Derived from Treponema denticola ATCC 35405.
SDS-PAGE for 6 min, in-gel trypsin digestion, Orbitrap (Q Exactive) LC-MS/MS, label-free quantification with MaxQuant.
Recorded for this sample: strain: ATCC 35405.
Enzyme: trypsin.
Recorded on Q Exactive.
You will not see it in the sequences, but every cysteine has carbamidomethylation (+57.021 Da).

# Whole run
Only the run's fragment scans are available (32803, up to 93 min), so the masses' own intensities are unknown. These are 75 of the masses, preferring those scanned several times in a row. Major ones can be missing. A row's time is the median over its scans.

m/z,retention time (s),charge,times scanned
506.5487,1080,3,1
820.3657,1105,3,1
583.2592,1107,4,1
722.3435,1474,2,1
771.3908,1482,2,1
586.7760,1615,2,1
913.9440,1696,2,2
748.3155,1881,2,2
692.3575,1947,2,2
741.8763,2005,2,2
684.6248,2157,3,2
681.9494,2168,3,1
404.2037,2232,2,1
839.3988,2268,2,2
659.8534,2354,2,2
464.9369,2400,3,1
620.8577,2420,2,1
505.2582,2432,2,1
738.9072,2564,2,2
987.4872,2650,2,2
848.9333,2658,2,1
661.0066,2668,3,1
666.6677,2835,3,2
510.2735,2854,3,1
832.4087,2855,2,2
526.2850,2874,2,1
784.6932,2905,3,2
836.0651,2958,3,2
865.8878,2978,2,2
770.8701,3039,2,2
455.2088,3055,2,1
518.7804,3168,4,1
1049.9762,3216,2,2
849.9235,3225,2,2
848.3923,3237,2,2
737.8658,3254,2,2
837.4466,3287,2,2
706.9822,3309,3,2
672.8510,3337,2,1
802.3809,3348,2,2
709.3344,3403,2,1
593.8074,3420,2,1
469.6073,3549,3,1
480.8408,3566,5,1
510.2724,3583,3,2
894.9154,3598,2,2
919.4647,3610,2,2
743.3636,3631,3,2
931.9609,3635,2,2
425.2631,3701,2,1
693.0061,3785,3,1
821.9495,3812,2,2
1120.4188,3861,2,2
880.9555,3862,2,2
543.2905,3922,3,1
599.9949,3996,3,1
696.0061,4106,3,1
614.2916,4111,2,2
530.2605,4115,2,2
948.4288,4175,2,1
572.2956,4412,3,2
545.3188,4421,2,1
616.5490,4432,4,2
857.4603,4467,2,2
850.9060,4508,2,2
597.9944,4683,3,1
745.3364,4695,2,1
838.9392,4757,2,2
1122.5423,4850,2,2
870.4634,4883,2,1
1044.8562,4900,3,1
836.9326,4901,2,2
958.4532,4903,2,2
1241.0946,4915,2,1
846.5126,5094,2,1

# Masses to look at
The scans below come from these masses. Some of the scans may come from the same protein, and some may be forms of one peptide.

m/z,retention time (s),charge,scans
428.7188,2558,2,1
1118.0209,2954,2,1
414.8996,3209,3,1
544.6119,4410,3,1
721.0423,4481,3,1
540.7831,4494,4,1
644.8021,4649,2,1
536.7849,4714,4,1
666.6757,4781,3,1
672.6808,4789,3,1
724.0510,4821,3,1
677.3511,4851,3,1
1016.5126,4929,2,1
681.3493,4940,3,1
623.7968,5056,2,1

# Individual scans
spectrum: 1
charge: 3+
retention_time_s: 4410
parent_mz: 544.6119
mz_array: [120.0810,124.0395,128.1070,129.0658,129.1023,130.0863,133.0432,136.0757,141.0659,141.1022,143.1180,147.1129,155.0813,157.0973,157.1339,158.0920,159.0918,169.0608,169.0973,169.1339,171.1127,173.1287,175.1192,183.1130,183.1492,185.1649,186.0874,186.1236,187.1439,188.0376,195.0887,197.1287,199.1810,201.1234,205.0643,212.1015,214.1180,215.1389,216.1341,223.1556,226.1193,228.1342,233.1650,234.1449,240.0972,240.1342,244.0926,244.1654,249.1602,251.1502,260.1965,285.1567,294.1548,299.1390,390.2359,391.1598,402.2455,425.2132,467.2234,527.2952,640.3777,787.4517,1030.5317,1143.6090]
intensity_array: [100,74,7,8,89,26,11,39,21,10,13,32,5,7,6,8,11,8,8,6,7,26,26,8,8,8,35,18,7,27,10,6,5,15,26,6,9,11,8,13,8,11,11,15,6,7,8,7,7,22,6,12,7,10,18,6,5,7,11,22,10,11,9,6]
Peak annotations: 147.1129 (y1+ +K), 234.1449 (y2+ +S), 390.2359 (y4+ +GV), 527.2952 (y5+ +H), 640.3777 (y6+ +L), 787.4517 (y7+ +F), 1030.5317 (y9+ +NE), 1143.6090 (y10+ +L), 205.0643 (b2+ +GM[Oxidation]), 129.1023 (y1-H2O+), 130.0863 (y1-NH3+), 216.1341 (y2-H2O+), 141.0659 (b2-CH4SO+), 212.1015 (b3-CH4SO+), 425.2132 (b5-CH4SO+), 285.1567 (int(ANV)), 294.1548 (int(HGV)), 391.1598 (int(NEF)), 120.0810 (immonium F)
Putative peptide: GM[Oxidation]ANVLNEFLHGVSK
ID confidence: firm, 99%
Other contenders: none found
From: Cytoplasmic filament protein A (cfpA, Q73PF7)

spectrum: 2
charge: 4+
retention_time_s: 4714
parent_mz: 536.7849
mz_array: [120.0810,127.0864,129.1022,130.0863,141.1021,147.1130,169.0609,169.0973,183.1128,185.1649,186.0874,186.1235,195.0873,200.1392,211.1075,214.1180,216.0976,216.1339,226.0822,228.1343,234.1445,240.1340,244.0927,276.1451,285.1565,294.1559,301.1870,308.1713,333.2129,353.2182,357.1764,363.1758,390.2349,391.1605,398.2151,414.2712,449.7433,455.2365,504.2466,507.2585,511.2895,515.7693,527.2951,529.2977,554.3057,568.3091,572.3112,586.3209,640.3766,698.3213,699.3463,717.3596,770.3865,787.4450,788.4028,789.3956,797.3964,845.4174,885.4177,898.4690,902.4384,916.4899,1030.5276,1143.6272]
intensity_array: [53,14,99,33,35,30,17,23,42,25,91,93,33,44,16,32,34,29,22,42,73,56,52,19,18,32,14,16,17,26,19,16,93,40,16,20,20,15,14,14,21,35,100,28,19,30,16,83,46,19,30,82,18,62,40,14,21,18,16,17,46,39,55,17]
Relative to scan 1, this peptide measures about 512.30 Da heavier. Recurring here: that scan's y1+, y2+, y4+, y5+, y6+, y7+ and y9+. Moved by the same mass: scan 1's b2+ to 717.3596 (b7+ here).
Peak annotations: 147.1130 (y1+ +K), 234.1445 (y2+ +S), 333.2129 (y3+ +V), 390.2349 (y4+ +G), 527.2951 (y5+ +H), 640.3766 (y6+ +L), 787.4450 (y7+ +F), 916.4899 (y8+ +E), 1030.5276 (y9+ +N), 515.7693 (y9++), 572.3112 (y10++ +L), 200.1392 (b2+ +KA), 301.1870 (b3+ +T), 414.2712 (b4+ +L), 529.2977 (b5+ +D), 586.3209 (b6+ +G), 717.3596 (b7+ +M), 788.4028 (b8+ +A), 902.4384 (b9+ +N), 129.1022 (y1-H2O+), 130.0863 (y1-NH3+), 216.1339 (y2-H2O+), 449.7433 (y8-H2O++), 507.2585 (y9-NH3++), 183.1128 (b2-NH3+), 511.2895 (b5-H2O+), 568.3091 (b6-H2O+), 699.3463 (b7-H2O+), 770.3865 (b8-H2O+), 885.4177 (b9-NH3+), 186.0874 (int(AN)), 186.1235 (int(NV-CO)), 195.0873 (int(HG)), 214.1180 (int(NV)), 216.0976 (int(NE-CO)), 226.0822 (int(NE-H2O)), 228.1343 (int(LN)), 244.0927 (int(NE)), 285.1565 (int(ANV)), 294.1559 (int(HGV)), 308.1713 (int(LHG)), 357.1764 (int(LNE)), 391.1605 (int(NEF)), 398.2151 (int(FLH)), 455.2365 (int(FLHG)), 504.2466 (int(LNEF)), 120.0810 (immonium F)
Putative peptide: KATLDGMANVLNEFLHGVSK
ID confidence: firm, 99%
Other contenders: none found
From: Cytoplasmic filament protein A (cfpA, Q73PF7)

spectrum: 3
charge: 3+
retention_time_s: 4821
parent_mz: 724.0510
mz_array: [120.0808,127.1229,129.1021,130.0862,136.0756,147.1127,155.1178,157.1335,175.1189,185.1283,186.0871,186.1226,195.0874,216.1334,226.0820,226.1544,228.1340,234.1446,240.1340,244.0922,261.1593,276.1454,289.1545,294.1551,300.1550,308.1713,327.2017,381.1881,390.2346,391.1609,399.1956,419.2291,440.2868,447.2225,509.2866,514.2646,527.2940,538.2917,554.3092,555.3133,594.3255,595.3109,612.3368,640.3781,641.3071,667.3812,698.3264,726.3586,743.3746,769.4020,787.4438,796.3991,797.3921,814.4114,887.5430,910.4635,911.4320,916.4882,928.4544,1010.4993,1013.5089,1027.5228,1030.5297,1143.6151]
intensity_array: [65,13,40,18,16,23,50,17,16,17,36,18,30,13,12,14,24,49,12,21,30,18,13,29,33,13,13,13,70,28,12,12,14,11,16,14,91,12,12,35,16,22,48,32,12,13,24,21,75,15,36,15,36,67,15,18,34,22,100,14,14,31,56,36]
Compared with scan 2, the neutral mass is about 26.02 Da heavier. Recurring here: scan 2's y1+, y2+, y4+, y5+, y6+, y7+, y8+ and y9+. Shifted by that mass: that scan's b2+ to 226.1544, b3+ to 327.2017, b4+ to 440.2868, b5+ to 555.3133, b6+ to 612.3368.
Peak annotations: 147.1127 (y1+ +K), 234.1446 (y2+ +S), 390.2346 (y4+ +GV), 527.2940 (y5+ +H), 640.3781 (y6+ +L), 787.4438 (y7+ +F), 916.4882 (y8+ +E), 1030.5297 (y9+ +N), 1143.6151 (y10+ +L), 155.1178 (b1+ +[Delta:H(2)C(2)]-K), 226.1544 (b2+ +A), 327.2017 (b3+ +T), 440.2868 (b4+ +L), 555.3133 (b5+ +D), 612.3368 (b6+ +G), 743.3746 (b7+ +M), 814.4114 (b8+ +A), 928.4544 (b9+ +N), 1027.5228 (b10+ +V), 514.2646 (b10++), 129.1021 (y1-H2O+), 130.0862 (y1-NH3+), 216.1334 (y2-H2O+), 509.2866 (y5-H2O+), 1013.5089 (y9-NH3+), 538.2917 (b5-NH3+), 594.3255 (b6-H2O+), 595.3109 (b6-NH3+), 796.3991 (b8-H2O+), 797.3921 (b8-NH3+), 399.1956 (b8-NH3++), 911.4320 (b9-NH3+), 1010.4993 (b10-NH3+), 910.4635 (b17-H2O++), 127.1229 (a1+), 186.0871 (int(AN)), 195.0874 (int(HG)), 226.0820 (int(NE-H2O)), 228.1340 (int(LN)), 244.0922 (int(NE)), 261.1593 (int(FL)), 294.1551 (int(HGV)), 308.1713 (int(LHG)), 381.1881 (int(HGVS)), 391.1609 (int(NEF)), 120.0808 (immonium F)
Putative peptide: [Delta:H(2)C(2)]-KATLDGMANVLNEFLHGVSK
ID confidence: good, 90%
Other contenders: none found
From: Cytoplasmic filament protein A (cfpA, Q73PF7)

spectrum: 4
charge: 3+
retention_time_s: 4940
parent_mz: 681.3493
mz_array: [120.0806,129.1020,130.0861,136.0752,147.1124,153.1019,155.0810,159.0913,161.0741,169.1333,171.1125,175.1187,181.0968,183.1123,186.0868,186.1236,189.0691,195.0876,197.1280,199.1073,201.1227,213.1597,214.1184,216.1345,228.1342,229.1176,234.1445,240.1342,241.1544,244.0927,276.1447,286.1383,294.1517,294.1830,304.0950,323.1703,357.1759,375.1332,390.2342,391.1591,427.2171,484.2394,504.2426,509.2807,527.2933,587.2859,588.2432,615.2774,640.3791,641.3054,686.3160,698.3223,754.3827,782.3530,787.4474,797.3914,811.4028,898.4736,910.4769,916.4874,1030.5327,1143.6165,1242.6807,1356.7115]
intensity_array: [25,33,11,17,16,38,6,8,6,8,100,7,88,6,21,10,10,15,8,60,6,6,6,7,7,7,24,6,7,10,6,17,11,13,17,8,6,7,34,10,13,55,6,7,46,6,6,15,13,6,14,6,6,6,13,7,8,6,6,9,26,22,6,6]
Relative to scan 3, this peptide measures about 128.11 Da lighter. Shared peaks include scan 3's y2+, y4+, y5+, y6+, y7+, y8+, y9+ and y10+. Shifted by that mass: scan 3's b5+ to 427.2171 (b4+ here), b6+ to 484.2394 (b5+ here), b7+ to 615.2774 (b6+ here), b8+ to 686.3160 (b7+ here).
Peak annotations: 147.1124 (y1+ +K), 234.1445 (y2+ +S), 390.2342 (y4+ +GV), 527.2933 (y5+ +H), 640.3791 (y6+ +L), 787.4474 (y7+ +F), 916.4874 (y8+ +E), 1030.5327 (y9+ +N), 1143.6165 (y10+ +L), 1242.6807 (y11+ +V), 199.1073 (b2+ +[Delta:H(2)C(2)]-AT), 427.2171 (b4+ +LD), 484.2394 (b5+ +G), 615.2774 (b6+ +M), 686.3160 (b7+ +A), 129.1020 (y1-H2O+), 130.0861 (y1-NH3+), 216.1345 (y2-H2O+), 509.2807 (y5-H2O+), 898.4736 (y8-H2O+), 181.0968 (b2-H2O+), 294.1830 (b3-H2O+), 782.3530 (b8-H2O+), 171.1125 (a2+), 587.2859 (a6+), 161.0741 (int(GM-CO)), 186.0868 (int(AN)), 186.1236 (int(NV-CO)), 189.0691 (int(GM)), 195.0876 (int(HG)), 201.1227 (int(LD-CO)), 213.1597 (int(VL)), 214.1184 (int(NV)), 228.1342 (int(LN)), 229.1176 (int(LD)), 244.0927 (int(NE)), 286.1383 (int(LDG)), 304.0950 (int(DGM)), 357.1759 (int(LNE)), 375.1332 (int(DGMA)), 391.1591 (int(NEF)), 504.2426 (int(LNEF)), 120.0806 (immonium F)
Putative peptide: [Delta:H(2)C(2)]-ATLDGMANVLNEFLHGVSK
ID confidence: good, 90%
Other contenders: none found
From: Cytoplasmic filament protein A (cfpA, Q73PF7)

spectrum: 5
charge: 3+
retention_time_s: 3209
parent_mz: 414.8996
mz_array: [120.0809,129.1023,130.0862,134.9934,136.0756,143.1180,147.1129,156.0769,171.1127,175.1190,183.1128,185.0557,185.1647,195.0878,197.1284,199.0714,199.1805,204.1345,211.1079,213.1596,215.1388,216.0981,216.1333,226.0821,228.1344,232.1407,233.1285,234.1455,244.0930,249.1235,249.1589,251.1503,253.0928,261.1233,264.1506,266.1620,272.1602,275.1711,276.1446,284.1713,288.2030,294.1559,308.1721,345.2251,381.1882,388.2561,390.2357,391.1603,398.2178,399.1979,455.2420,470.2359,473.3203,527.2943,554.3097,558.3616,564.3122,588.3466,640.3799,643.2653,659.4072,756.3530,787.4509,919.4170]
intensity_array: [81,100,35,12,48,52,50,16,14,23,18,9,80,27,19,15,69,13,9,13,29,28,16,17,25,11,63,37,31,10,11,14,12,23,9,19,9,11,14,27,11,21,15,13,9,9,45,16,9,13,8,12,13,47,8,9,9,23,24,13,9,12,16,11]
Relative to scan 2, the neutral mass is about 901.43 Da lighter. Recurring here: that scan's y1+, y2+, y4+, y5+, y6+ and y7+.
Peak annotations: 147.1129 (y1+ +K), 234.1455 (y2+ +S), 390.2357 (y4+ +GV), 527.2943 (y5+ +H), 264.1506 (y5++), 640.3799 (y6+ +L), 787.4509 (y7+ +F), 213.1596 (b2+ +VL), 129.1023 (y1-H2O+), 130.0862 (y1-NH3+), 216.1333 (y2-H2O+), 185.1647 (a2+), 294.1559 (int(HGV)), 308.1721 (int(LHG)), 381.1882 (int(HGVS)), 391.1603 (int(NEF)), 398.2178 (int(FLH)), 455.2420 (int(FLHG)), 120.0809 (immonium F)
Putative peptide: VLNEFLHGVSK
ID confidence: firm, 99%
Other contenders: none found
From: Cytoplasmic filament protein A (cfpA, Q73PF7)

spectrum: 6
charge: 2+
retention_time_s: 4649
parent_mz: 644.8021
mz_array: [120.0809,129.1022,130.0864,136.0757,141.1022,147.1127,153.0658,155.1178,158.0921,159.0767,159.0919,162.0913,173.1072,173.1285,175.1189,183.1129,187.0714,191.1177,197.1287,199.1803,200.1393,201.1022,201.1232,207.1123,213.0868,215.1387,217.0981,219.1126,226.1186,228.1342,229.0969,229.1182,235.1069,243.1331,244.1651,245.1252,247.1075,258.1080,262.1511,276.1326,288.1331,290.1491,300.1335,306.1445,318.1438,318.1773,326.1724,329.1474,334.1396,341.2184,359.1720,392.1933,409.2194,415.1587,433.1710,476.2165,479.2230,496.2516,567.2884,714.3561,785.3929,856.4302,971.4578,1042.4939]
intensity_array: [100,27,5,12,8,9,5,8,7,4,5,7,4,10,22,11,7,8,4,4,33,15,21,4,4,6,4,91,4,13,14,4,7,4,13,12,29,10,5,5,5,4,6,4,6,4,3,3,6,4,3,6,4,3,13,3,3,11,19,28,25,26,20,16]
Peak annotations: 175.1189 (y1+ +R), 262.1511 (y2+ +S), 409.2194 (y3+ +F), 496.2516 (y4+ +S), 567.2884 (y5+ +A), 714.3561 (y6+ +F), 785.3929 (y7+ +A), 856.4302 (y8+ +A), 971.4578 (y9+ +D), 1042.4939 (y10+ +A), 247.1075 (b2+ +[Acetyl]-GF), 318.1438 (b3+ +A), 433.1710 (b4+ +D), 158.0921 (y1-NH3+), 245.1252 (y2-NH3+), 392.1933 (y3-NH3+), 479.2230 (y4-NH3+), 229.0969 (b2-H2O+), 300.1335 (b3-H2O+), 415.1587 (b4-H2O+), 219.1126 (a2+), 290.1491 (a3+), 159.0767 (int(AS)), 187.0714 (int(AD)), 207.1123 (int(SF-CO)), 217.0981 (int(SF-H2O)), 235.1069 (int(SF)), 258.1080 (int(ADA)), 288.1331 (int(FAS-H2O)), 306.1445 (int(FAS)), 329.1474 (int(ADAA)), 334.1396 (int(FAD)), 120.0809 (immonium F)
Putative peptide: [Acetyl]-GFADAAFASFSR
ID confidence: fair, 80%
Other contenders: none found
From: Cytoplasmic filament protein A (cfpA, Q73PF7), if the peptide is right

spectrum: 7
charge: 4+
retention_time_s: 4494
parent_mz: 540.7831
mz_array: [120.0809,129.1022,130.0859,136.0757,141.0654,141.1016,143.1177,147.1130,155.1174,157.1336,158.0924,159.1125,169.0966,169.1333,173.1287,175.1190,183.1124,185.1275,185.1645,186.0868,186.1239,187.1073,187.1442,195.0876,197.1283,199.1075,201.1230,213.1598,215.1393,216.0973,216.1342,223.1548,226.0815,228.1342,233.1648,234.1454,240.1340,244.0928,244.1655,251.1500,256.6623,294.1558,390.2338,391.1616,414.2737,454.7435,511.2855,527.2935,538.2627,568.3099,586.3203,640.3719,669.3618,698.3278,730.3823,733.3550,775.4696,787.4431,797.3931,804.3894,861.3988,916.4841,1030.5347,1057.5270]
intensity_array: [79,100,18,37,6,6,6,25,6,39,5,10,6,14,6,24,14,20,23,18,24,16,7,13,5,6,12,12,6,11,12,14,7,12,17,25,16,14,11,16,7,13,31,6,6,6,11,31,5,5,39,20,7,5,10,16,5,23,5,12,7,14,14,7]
Relative to scan 2, this peptide measures about 15.99 Da heavier. Shared peaks include scan 2's y1+, y2+, y4+, y5+, y6+, y7+, y8+ and y9+. Moved by the same mass: scan 2's b7+ to 733.3550, b8+ to 804.3894.
Peak annotations: 147.1130 (y1+ +K), 234.1454 (y2+ +S), 390.2338 (y4+ +GV), 527.2935 (y5+ +H), 640.3719 (y6+ +L), 787.4431 (y7+ +F), 916.4841 (y8+ +E), 1030.5347 (y9+ +N), 414.2737 (b4+), 586.3203 (b6+ +DG), 733.3550 (b7+ +M[Oxidation]), 804.3894 (b8+ +A), 129.1022 (y1-H2O+), 130.0859 (y1-NH3+), 216.1342 (y2-H2O+), 187.1073 (y4-NH3++), 183.1124 (b2-NH3+), 511.2855 (b5-H2O+), 568.3099 (b6-H2O+), 158.0924 (int(AN-CO)), 185.1645 (int(VL-CO)), 186.0868 (int(AN)), 187.1442 (int(TL-CO)), 195.0876 (int(HG)), 197.1283 (int(TL-H2O)), 213.1598 (int(VL)), 215.1393 (int(TL)), 216.0973 (int(NE-CO)), 223.1548 (int(LH-CO)), 226.0815 (int(NE-H2O)), 228.1342 (int(LN)), 244.0928 (int(NE)), 251.1500 (int(LH)), 294.1558 (int(HGV)), 391.1616 (int(NEF)), 120.0809 (immonium F)
Putative peptide: KATLDGM[Oxidation]ANVLNEFLHGVSK
ID confidence: firm, 99%
Other contenders: none found
From: Cytoplasmic filament protein A (cfpA, Q73PF7)

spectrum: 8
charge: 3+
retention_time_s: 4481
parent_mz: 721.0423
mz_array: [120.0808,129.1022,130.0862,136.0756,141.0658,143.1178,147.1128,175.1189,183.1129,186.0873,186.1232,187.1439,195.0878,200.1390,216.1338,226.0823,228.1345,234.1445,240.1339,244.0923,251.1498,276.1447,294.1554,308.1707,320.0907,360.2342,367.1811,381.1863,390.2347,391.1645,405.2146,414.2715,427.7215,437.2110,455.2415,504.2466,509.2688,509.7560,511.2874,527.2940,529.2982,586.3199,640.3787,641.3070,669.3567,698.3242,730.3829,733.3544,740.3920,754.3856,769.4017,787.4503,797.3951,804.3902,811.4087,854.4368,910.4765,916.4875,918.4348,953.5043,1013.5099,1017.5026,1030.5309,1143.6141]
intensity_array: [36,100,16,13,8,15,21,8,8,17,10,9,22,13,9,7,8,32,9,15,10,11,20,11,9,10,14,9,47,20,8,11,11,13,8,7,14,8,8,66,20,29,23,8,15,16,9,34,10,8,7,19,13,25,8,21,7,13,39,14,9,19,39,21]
Peak annotations: 147.1128 (y1+ +K), 234.1445 (y2+ +S), 390.2347 (y4+ +GV), 527.2940 (y5+ +H), 640.3787 (y6+ +L), 787.4503 (y7+ +F), 916.4875 (y8+ +E), 1030.5309 (y9+ +N), 1143.6141 (y10+ +L), 200.1390 (b2+ +KA), 414.2715 (b4+ +TL), 529.2982 (b5+ +D), 586.3199 (b6+ +G), 733.3544 (b7+ +M[Oxidation]), 367.1811 (b7++), 804.3902 (b8+ +A), 918.4348 (b9+ +N), 1017.5026 (b10+ +V), 129.1022 (y1-H2O+), 130.0862 (y1-NH3+), 216.1338 (y2-H2O+), 1013.5099 (y9-NH3+), 183.1129 (b2-NH3+), 511.2874 (b5-H2O+), 669.3567 (b7-CH4SO+), 740.3920 (b8-CH4SO+), 854.4368 (b9-CH4SO+), 953.5043 (b10-CH4SO+), 186.0873 (int(AN)), 195.0878 (int(HG)), 226.0823 (int(NE-H2O)), 228.1345 (int(LN)), 244.0923 (int(NE)), 251.1498 (int(LH)), 294.1554 (int(HGV)), 308.1707 (int(LHG)), 320.0907 (int(DGM[Oxidation])), 381.1863 (int(HGVS)), 455.2415 (int(FLHG)), 504.2466 (int(LNEF)), 120.0808 (immonium F)
Putative peptide: KATLDGM[Oxidation]ANVLNEFLHGVSK picked at isotope +1
ID confidence: firm, 99%
Other contenders: none found
From: Cytoplasmic filament protein A (cfpA, Q73PF7)

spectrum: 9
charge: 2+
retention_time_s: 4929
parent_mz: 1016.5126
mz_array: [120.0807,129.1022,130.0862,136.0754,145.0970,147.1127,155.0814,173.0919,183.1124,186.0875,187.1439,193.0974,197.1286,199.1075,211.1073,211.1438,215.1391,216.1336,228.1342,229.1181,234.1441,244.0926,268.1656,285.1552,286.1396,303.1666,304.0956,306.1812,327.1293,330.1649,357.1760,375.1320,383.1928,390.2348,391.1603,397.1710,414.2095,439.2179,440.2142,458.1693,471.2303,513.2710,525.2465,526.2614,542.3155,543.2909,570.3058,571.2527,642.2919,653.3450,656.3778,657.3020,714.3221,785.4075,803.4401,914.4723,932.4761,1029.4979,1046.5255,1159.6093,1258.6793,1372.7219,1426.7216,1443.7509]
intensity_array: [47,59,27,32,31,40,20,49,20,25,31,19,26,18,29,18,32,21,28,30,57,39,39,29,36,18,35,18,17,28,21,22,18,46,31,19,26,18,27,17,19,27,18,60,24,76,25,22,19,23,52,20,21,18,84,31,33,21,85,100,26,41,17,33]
Relative to scan 7, the neutral mass is about 128.09 Da lighter. Shared peaks include that scan's y1+, y2+ and y4+.
Peak annotations: 147.1127 (y1+ +K), 234.1441 (y2+ +S), 390.2348 (y4+ +GV), 543.2909 (y5+ +H[Oxidation]), 656.3778 (y6+ +L), 803.4401 (y7+ +F), 932.4761 (y8+ +E), 1046.5255 (y9+ +N), 1159.6093 (y10+ +L), 1258.6793 (y11+ +V), 1372.7219 (y12+ +N), 1443.7509 (y13+ +A), 173.0919 (b2+ +AT), 129.1022 (y1-H2O+), 130.0862 (y1-NH3+), 216.1336 (y2-H2O+), 526.2614 (y5-NH3+), 914.4723 (y8-H2O+), 1029.4979 (y9-NH3+), 1426.7216 (y13-NH3+), 155.0814 (b2-H2O+), 268.1656 (b3-H2O+), 383.1928 (b4-H2O+), 440.2142 (b5-H2O+), 571.2527 (b6-H2O+), 642.2919 (b7-H2O+), 145.0970 (a2+), 186.0875 (int(AN)), 187.1439 (int(TL-CO)), 197.1286 (int(TL-H2O)), 215.1391 (int(TL)), 228.1342 (int(LN)), 229.1181 (int(LD)), 244.0926 (int(NE)), 285.1552 (int(ANV)), 286.1396 (int(LDG)), 304.0956 (int(DGM)), 330.1649 (int(TLD)), 357.1760 (int(LNE)), 375.1320 (int(DGMA)), 391.1603 (int(NEF)), 120.0807 (immonium F)
Putative peptide: ATLDGMANVLNEFLH[Oxidation]GVSK
ID confidence: good, 90%
Other contenders: none found
From: Cytoplasmic filament protein A (cfpA, Q73PF7)

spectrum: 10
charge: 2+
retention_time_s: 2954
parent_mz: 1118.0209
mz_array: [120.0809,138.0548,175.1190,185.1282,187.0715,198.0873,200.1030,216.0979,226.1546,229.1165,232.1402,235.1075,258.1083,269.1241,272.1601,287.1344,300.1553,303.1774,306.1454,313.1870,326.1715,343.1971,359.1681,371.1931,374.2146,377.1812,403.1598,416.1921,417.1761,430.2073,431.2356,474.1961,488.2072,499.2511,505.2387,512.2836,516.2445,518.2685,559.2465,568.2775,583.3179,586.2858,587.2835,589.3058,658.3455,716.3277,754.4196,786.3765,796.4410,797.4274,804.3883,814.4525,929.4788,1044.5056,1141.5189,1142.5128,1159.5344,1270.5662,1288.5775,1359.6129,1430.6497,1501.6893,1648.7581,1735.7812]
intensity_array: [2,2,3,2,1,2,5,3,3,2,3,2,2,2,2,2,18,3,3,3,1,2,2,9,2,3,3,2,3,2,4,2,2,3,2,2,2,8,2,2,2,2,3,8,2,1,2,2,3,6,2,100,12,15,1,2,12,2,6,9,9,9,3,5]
Peak annotations: 175.1190 (y1+ +R), 232.1402 (y2+ +G), 303.1774 (y3+ +A), 374.2146 (y4+ +A), 431.2356 (y5+ +G), 518.2685 (y6+ +S), 589.3058 (y7+ +A), 814.4525 (y9+ +PK), 929.4788 (y10+ +D), 1044.5056 (y11+ +D), 1159.5344 (y12+ +D), 1288.5775 (y13+ +E), 1359.6129 (y14+ +A), 1430.6497 (y15+ +A), 1501.6893 (y16+ +A), 1648.7581 (y17+ +F), 1735.7812 (y18+ +S), 187.0715 (b2+ +AD), 300.1553 (b3+ +I), 371.1931 (b4+ +A), 499.2511 (b5+ +Q), 586.2858 (b6+ +S), 804.3883 (b8+ +FA), 796.4410 (y9-H2O+), 797.4274 (y9-NH3+), 1141.5189 (y12-H2O+), 1142.5128 (y12-NH3+), 1270.5662 (y13-H2O+), 568.2775 (b6-H2O+), 716.3277 (b7-NH3+), 786.3765 (b8-H2O+), 272.1601 (a3+), 343.1971 (a4+), 185.1282 (int(IA)), 198.0873 (int(QS-H2O)), 200.1030 (int(AQ)), 216.0979 (int(QS)), 226.1546 (int(PK)), 229.1165 (int(DI)), 235.1075 (int(SF)), 269.1241 (int(AQS-H2O)), 287.1344 (int(AQS)), 306.1454 (int(SFA)), 313.1870 (int(IAQ)), 377.1812 (int(SFAA)), 512.2836 (int(PKASGA)), 120.0809 (immonium F), 587.2835 (b6+ iso1)
Putative peptide: ADIAQSFAAAEDDDPKASGAAGR picked at isotope +1
ID confidence: firm, 99%
Other contenders: none found
From: Cytoplasmic filament protein A (cfpA, Q73PF7)

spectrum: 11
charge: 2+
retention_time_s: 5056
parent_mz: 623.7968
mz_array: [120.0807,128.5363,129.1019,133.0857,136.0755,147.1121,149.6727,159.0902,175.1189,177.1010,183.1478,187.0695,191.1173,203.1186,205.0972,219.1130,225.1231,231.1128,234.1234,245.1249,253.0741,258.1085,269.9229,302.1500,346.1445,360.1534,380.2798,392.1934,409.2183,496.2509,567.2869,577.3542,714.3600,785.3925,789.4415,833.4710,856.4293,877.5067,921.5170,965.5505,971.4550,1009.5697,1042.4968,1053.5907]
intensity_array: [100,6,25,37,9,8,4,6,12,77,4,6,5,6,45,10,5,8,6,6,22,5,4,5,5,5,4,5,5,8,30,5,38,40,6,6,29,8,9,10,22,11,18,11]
Peak annotations: 175.1189 (y1+ +R), 409.2183 (y3+ +FS), 496.2509 (y4+ +S), 567.2869 (y5+ +A), 714.3600 (y6+ +F), 785.3925 (y7+ +A), 856.4293 (y8+ +A), 971.4550 (y9+ +D), 1042.4968 (y10+ +A), 205.0972 (b2+ +GF), 245.1249 (y2-NH3+), 392.1934 (y3-NH3+), 177.1010 (a2+), 187.0695 (int(AD)), 191.1173 (int(FA-CO)), 219.1130 (int(FA)), 258.1085 (int(ADA)), 120.0807 (immonium F)
Putative peptide: GFADAAFASFSR
ID confidence: firm, 99%
Other contenders: none found
From: Cytoplasmic filament protein A (cfpA, Q73PF7)

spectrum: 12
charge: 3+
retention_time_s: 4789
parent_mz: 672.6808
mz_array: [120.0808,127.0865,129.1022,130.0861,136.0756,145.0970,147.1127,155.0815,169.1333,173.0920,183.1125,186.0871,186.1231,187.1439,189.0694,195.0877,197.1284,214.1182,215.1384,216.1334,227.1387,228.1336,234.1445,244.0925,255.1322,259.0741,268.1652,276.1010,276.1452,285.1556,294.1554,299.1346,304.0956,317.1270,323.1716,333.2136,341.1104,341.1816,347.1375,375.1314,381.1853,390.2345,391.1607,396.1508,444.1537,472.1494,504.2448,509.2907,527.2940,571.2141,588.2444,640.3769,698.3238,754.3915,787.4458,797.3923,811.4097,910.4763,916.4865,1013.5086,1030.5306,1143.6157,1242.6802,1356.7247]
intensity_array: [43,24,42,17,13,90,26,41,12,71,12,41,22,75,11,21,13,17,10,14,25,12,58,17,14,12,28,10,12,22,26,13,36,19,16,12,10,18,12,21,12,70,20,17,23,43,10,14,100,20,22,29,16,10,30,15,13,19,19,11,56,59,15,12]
Against scan 9, the neutral mass is about 15.99 Da lighter. Shared peaks include scan 9's b2+, y1+, y2+ and y4+. Moved by the same mass: that scan's y5+ to 527.2940, y6+ to 640.3769, y7+ to 787.4458, y8+ to 916.4865, y9+ to 1030.5306.
Peak annotations: 147.1127 (y1+ +K), 234.1445 (y2+ +S), 333.2136 (y3+ +V), 390.2345 (y4+ +G), 527.2940 (y5+ +H), 640.3769 (y6+ +L), 787.4458 (y7+ +F), 916.4865 (y8+ +E), 1030.5306 (y9+ +N), 1143.6157 (y10+ +L), 1242.6802 (y11+ +V), 1356.7247 (y12+ +N), 173.0920 (b2+ +AT), 129.1022 (y1-H2O+), 130.0861 (y1-NH3+), 216.1334 (y2-H2O+), 1013.5086 (y9-NH3+), 155.0815 (b2-H2O+), 268.1652 (b3-H2O+), 145.0970 (a2+), 186.0871 (int(AN)), 186.1231 (int(NV-CO)), 187.1439 (int(TL-CO)), 189.0694 (int(GM)), 195.0877 (int(HG)), 197.1284 (int(TL-H2O)), 214.1182 (int(NV)), 215.1384 (int(TL)), 228.1336 (int(LN)), 244.0925 (int(NE)), 285.1556 (int(ANV)), 294.1554 (int(HGV)), 304.0956 (int(DGM)), 317.1270 (int(MAN)), 375.1314 (int(DGMA)), 381.1853 (int(HGVS)), 391.1607 (int(NEF)), 504.2448 (int(LNEF)), 120.0808 (immonium F)
Putative peptide: ATLDGMANVLNEFLHGVSK
ID confidence: firm, 99%
Other contenders: none found
From: Cytoplasmic filament protein A (cfpA, Q73PF7)

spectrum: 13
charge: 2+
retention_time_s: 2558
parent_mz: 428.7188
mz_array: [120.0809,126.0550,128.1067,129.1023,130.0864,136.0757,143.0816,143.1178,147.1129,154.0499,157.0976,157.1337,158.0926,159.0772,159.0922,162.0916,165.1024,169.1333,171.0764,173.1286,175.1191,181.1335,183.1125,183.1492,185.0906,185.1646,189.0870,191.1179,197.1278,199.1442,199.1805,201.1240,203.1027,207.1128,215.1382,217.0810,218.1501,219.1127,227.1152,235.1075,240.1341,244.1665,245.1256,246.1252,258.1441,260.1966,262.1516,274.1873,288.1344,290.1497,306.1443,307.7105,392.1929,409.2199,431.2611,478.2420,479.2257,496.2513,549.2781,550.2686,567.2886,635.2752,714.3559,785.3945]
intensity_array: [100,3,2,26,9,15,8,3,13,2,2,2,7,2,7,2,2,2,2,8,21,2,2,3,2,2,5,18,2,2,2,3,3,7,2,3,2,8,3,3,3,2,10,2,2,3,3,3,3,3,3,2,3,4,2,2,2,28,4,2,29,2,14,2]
Against scan 11, the neutral mass is about 390.16 Da lighter. The peaks in common include scan 11's y1+, y3+, y4+, y5+, y6+ and y7+.
Peak annotations: 175.1191 (y1+ +R), 262.1516 (y2+ +S), 409.2199 (y3+ +F), 496.2513 (y4+ +S), 567.2886 (y5+ +A), 714.3559 (y6+ +F), 785.3945 (y7+ +A), 143.0816 (b2+ +AA), 290.1497 (b3+ +F), 158.0926 (y1-NH3+), 245.1256 (y2-NH3+), 392.1929 (y3-NH3+), 478.2420 (y4-H2O+), 479.2257 (y4-NH3+), 549.2781 (y5-H2O+), 159.0772 (int(AS)), 191.1179 (int(AF-CO)), 207.1128 (int(SF-CO)), 219.1127 (int(AF)), 235.1075 (int(SF)), 288.1344 (int(FAS-H2O)), 306.1443 (int(FAS)), 120.0809 (immonium F)
Putative peptide: AAFASFSR
ID confidence: firm, 99%
Other contenders: none found
From: Cytoplasmic filament protein A (cfpA, Q73PF7)

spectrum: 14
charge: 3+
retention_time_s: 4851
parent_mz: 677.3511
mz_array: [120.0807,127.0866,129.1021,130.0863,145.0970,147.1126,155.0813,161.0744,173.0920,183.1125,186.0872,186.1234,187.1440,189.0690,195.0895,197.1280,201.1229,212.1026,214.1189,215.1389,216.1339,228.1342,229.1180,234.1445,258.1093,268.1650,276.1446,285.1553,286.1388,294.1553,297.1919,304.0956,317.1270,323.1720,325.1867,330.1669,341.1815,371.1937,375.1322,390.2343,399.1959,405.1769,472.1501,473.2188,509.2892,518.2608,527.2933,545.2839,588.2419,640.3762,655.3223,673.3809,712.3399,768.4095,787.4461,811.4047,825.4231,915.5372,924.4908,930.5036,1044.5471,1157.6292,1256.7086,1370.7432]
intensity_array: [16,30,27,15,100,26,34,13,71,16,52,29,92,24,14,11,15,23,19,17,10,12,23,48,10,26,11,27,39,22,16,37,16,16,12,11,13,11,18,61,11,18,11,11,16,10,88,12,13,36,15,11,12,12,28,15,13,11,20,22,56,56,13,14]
Against scan 12, this peptide measures about 14.01 Da heavier. Shared peaks include that scan's b2+, y1+, y2+, y4+, y5+, y6+ and y7+. Shifted by that mass: that scan's y8+ to 930.5036, y9+ to 1044.5471, y10+ to 1157.6292, y11+ to 1256.7086, y12+ to 1370.7432.
Peak annotations: 147.1126 (y1+ +K), 234.1445 (y2+ +S), 390.2343 (y4+ +GV), 527.2933 (y5+ +H), 640.3762 (y6+ +L), 787.4461 (y7+ +F), 930.5036 (y8+ +E[Methyl]), 1044.5471 (y9+ +N), 1157.6292 (y10+ +L), 1256.7086 (y11+ +V), 1370.7432 (y12+ +N), 173.0920 (b2+ +AT), 129.1021 (y1-H2O+), 130.0863 (y1-NH3+), 216.1339 (y2-H2O+), 155.0813 (b2-H2O+), 268.1650 (b3-H2O+), 145.0970 (a2+), 161.0744 (int(GM-CO)), 186.0872 (int(AN)), 186.1234 (int(NV-CO)), 187.1440 (int(TL-CO)), 189.0690 (int(GM)), 195.0895 (int(HG)), 197.1280 (int(TL-H2O)), 201.1229 (int(LD-CO)), 214.1189 (int(NV)), 215.1389 (int(TL)), 228.1342 (int(LN)), 229.1180 (int(LD)), 258.1093 (int(NE[Methyl])), 285.1553 (int(ANV)), 286.1388 (int(LDG)), 294.1553 (int(HGV)), 304.0956 (int(DGM)), 317.1270 (int(MAN)), 330.1669 (int(TLD)), 371.1937 (int(LNE[Methyl])), 375.1322 (int(DGMA)), 405.1769 (int(NE[Methyl]F)), 518.2608 (int(LNE[Methyl]F)), 120.0807 (immonium F)
Putative peptide: ATLDGMANVLNE[Methyl]FLHGVSK
ID confidence: good, 90%
Other contenders: none found
From: Cytoplasmic filament protein A (cfpA, Q73PF7)

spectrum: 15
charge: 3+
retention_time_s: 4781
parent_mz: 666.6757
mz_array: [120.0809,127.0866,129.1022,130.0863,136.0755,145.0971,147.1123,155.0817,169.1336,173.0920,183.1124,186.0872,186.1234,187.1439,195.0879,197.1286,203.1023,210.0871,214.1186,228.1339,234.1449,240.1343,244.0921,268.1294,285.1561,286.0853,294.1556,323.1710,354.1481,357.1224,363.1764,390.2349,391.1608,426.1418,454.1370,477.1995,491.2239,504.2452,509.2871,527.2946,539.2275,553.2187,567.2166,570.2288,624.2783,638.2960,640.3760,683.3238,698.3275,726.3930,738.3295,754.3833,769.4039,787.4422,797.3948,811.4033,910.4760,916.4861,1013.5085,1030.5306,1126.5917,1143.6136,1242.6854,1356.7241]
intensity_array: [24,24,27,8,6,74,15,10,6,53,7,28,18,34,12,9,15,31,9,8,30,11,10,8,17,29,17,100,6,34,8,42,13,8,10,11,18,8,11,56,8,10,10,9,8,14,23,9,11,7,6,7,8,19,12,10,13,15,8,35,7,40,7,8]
Relative to scan 12, this peptide measures about 18.02 Da lighter. Shared peaks include that scan's y5+, y6+, y7+, y8+, y9+, y10+, y11+ and y12+.
Peak annotations: 147.1123 (y1+ +K), 234.1449 (y2+ +S), 390.2349 (y4+ +GV), 527.2946 (y5+ +H), 640.3760 (y6+ +L), 787.4422 (y7+ +F), 916.4861 (y8+ +E), 1030.5306 (y9+ +N), 1143.6136 (y10+ +L), 1242.6854 (y11+ +V), 1356.7241 (y12+ +N), 173.0920 (b2+ +AT), 129.1022 (y1-H2O+), 130.0863 (y1-NH3+), 509.2871 (y5-H2O+), 1013.5085 (y9-NH3+), 1126.5917 (y10-NH3+), 155.0817 (b2-H2O+), 624.2783 (b7-H2O+), 738.3295 (b8-H2O+), 145.0971 (a2+), 186.0872 (int(AN)), 186.1234 (int(NV-CO)), 195.0879 (int(HG)), 214.1186 (int(NV)), 228.1339 (int(LN)), 244.0921 (int(NE)), 268.1294 (int(LD[Dehydrated]G)), 285.1561 (int(ANV)), 286.0853 (int(D[Dehydrated]GM)), 294.1556 (int(HGV)), 357.1224 (int(D[Dehydrated]GMA)), 391.1608 (int(NEF)), 504.2452 (int(LNEF)), 120.0809 (immonium F)
Putative peptide: ATLD[Dehydrated]GMANVLNEFLHGVSK
ID confidence: fair, 80%
Other contenders: none found
From: Cytoplasmic filament protein A (cfpA, Q73PF7), if the peptide is right

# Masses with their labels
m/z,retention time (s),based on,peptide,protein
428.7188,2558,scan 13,AAFASFSR,cfpA
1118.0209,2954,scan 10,ADIAQSFAAAEDDDPKASGAAGR picked at isotope +1,cfpA
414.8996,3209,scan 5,VLNEFLHGVSK,cfpA
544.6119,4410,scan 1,GM[Oxidation]ANVLNEFLHGVSK,cfpA
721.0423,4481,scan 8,KATLDGM[Oxidation]ANVLNEFLHGVSK picked at isotope +1,cfpA
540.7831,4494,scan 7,KATLDGM[Oxidation]ANVLNEFLHGVSK,cfpA
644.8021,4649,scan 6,[Acetyl]-GFADAAFASFSR (uncertain),"cfpA, if the peptide is right"
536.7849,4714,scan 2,KATLDGMANVLNEFLHGVSK,cfpA
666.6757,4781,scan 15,ATLD[Dehydrated]GMANVLNEFLHGVSK (uncertain),"cfpA, if the peptide is right"
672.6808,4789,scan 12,ATLDGMANVLNEFLHGVSK,cfpA
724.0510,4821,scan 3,[Delta:H(2)C(2)]-KATLDGMANVLNEFLHGVSK,cfpA
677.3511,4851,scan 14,ATLDGMANVLNE[Methyl]FLHGVSK,cfpA
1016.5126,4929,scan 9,ATLDGMANVLNEFLH[Oxidation]GVSK,cfpA
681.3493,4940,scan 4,[Delta:H(2)C(2)]-ATLDGMANVLNEFLHGVSK,cfpA
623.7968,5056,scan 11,GFADAAFASFSR,cfpA

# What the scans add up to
- Scans 1, 2, 3, 4, 5, 7, 8, 9, 10, 11, 12, 13 and 14: 7 peptides of Cytoplasmic filament protein A (cfpA, Q73PF7). These scans cover residues 563-594 and 601-623 of its 682 residues. Scans 6 and 15 may belong here too.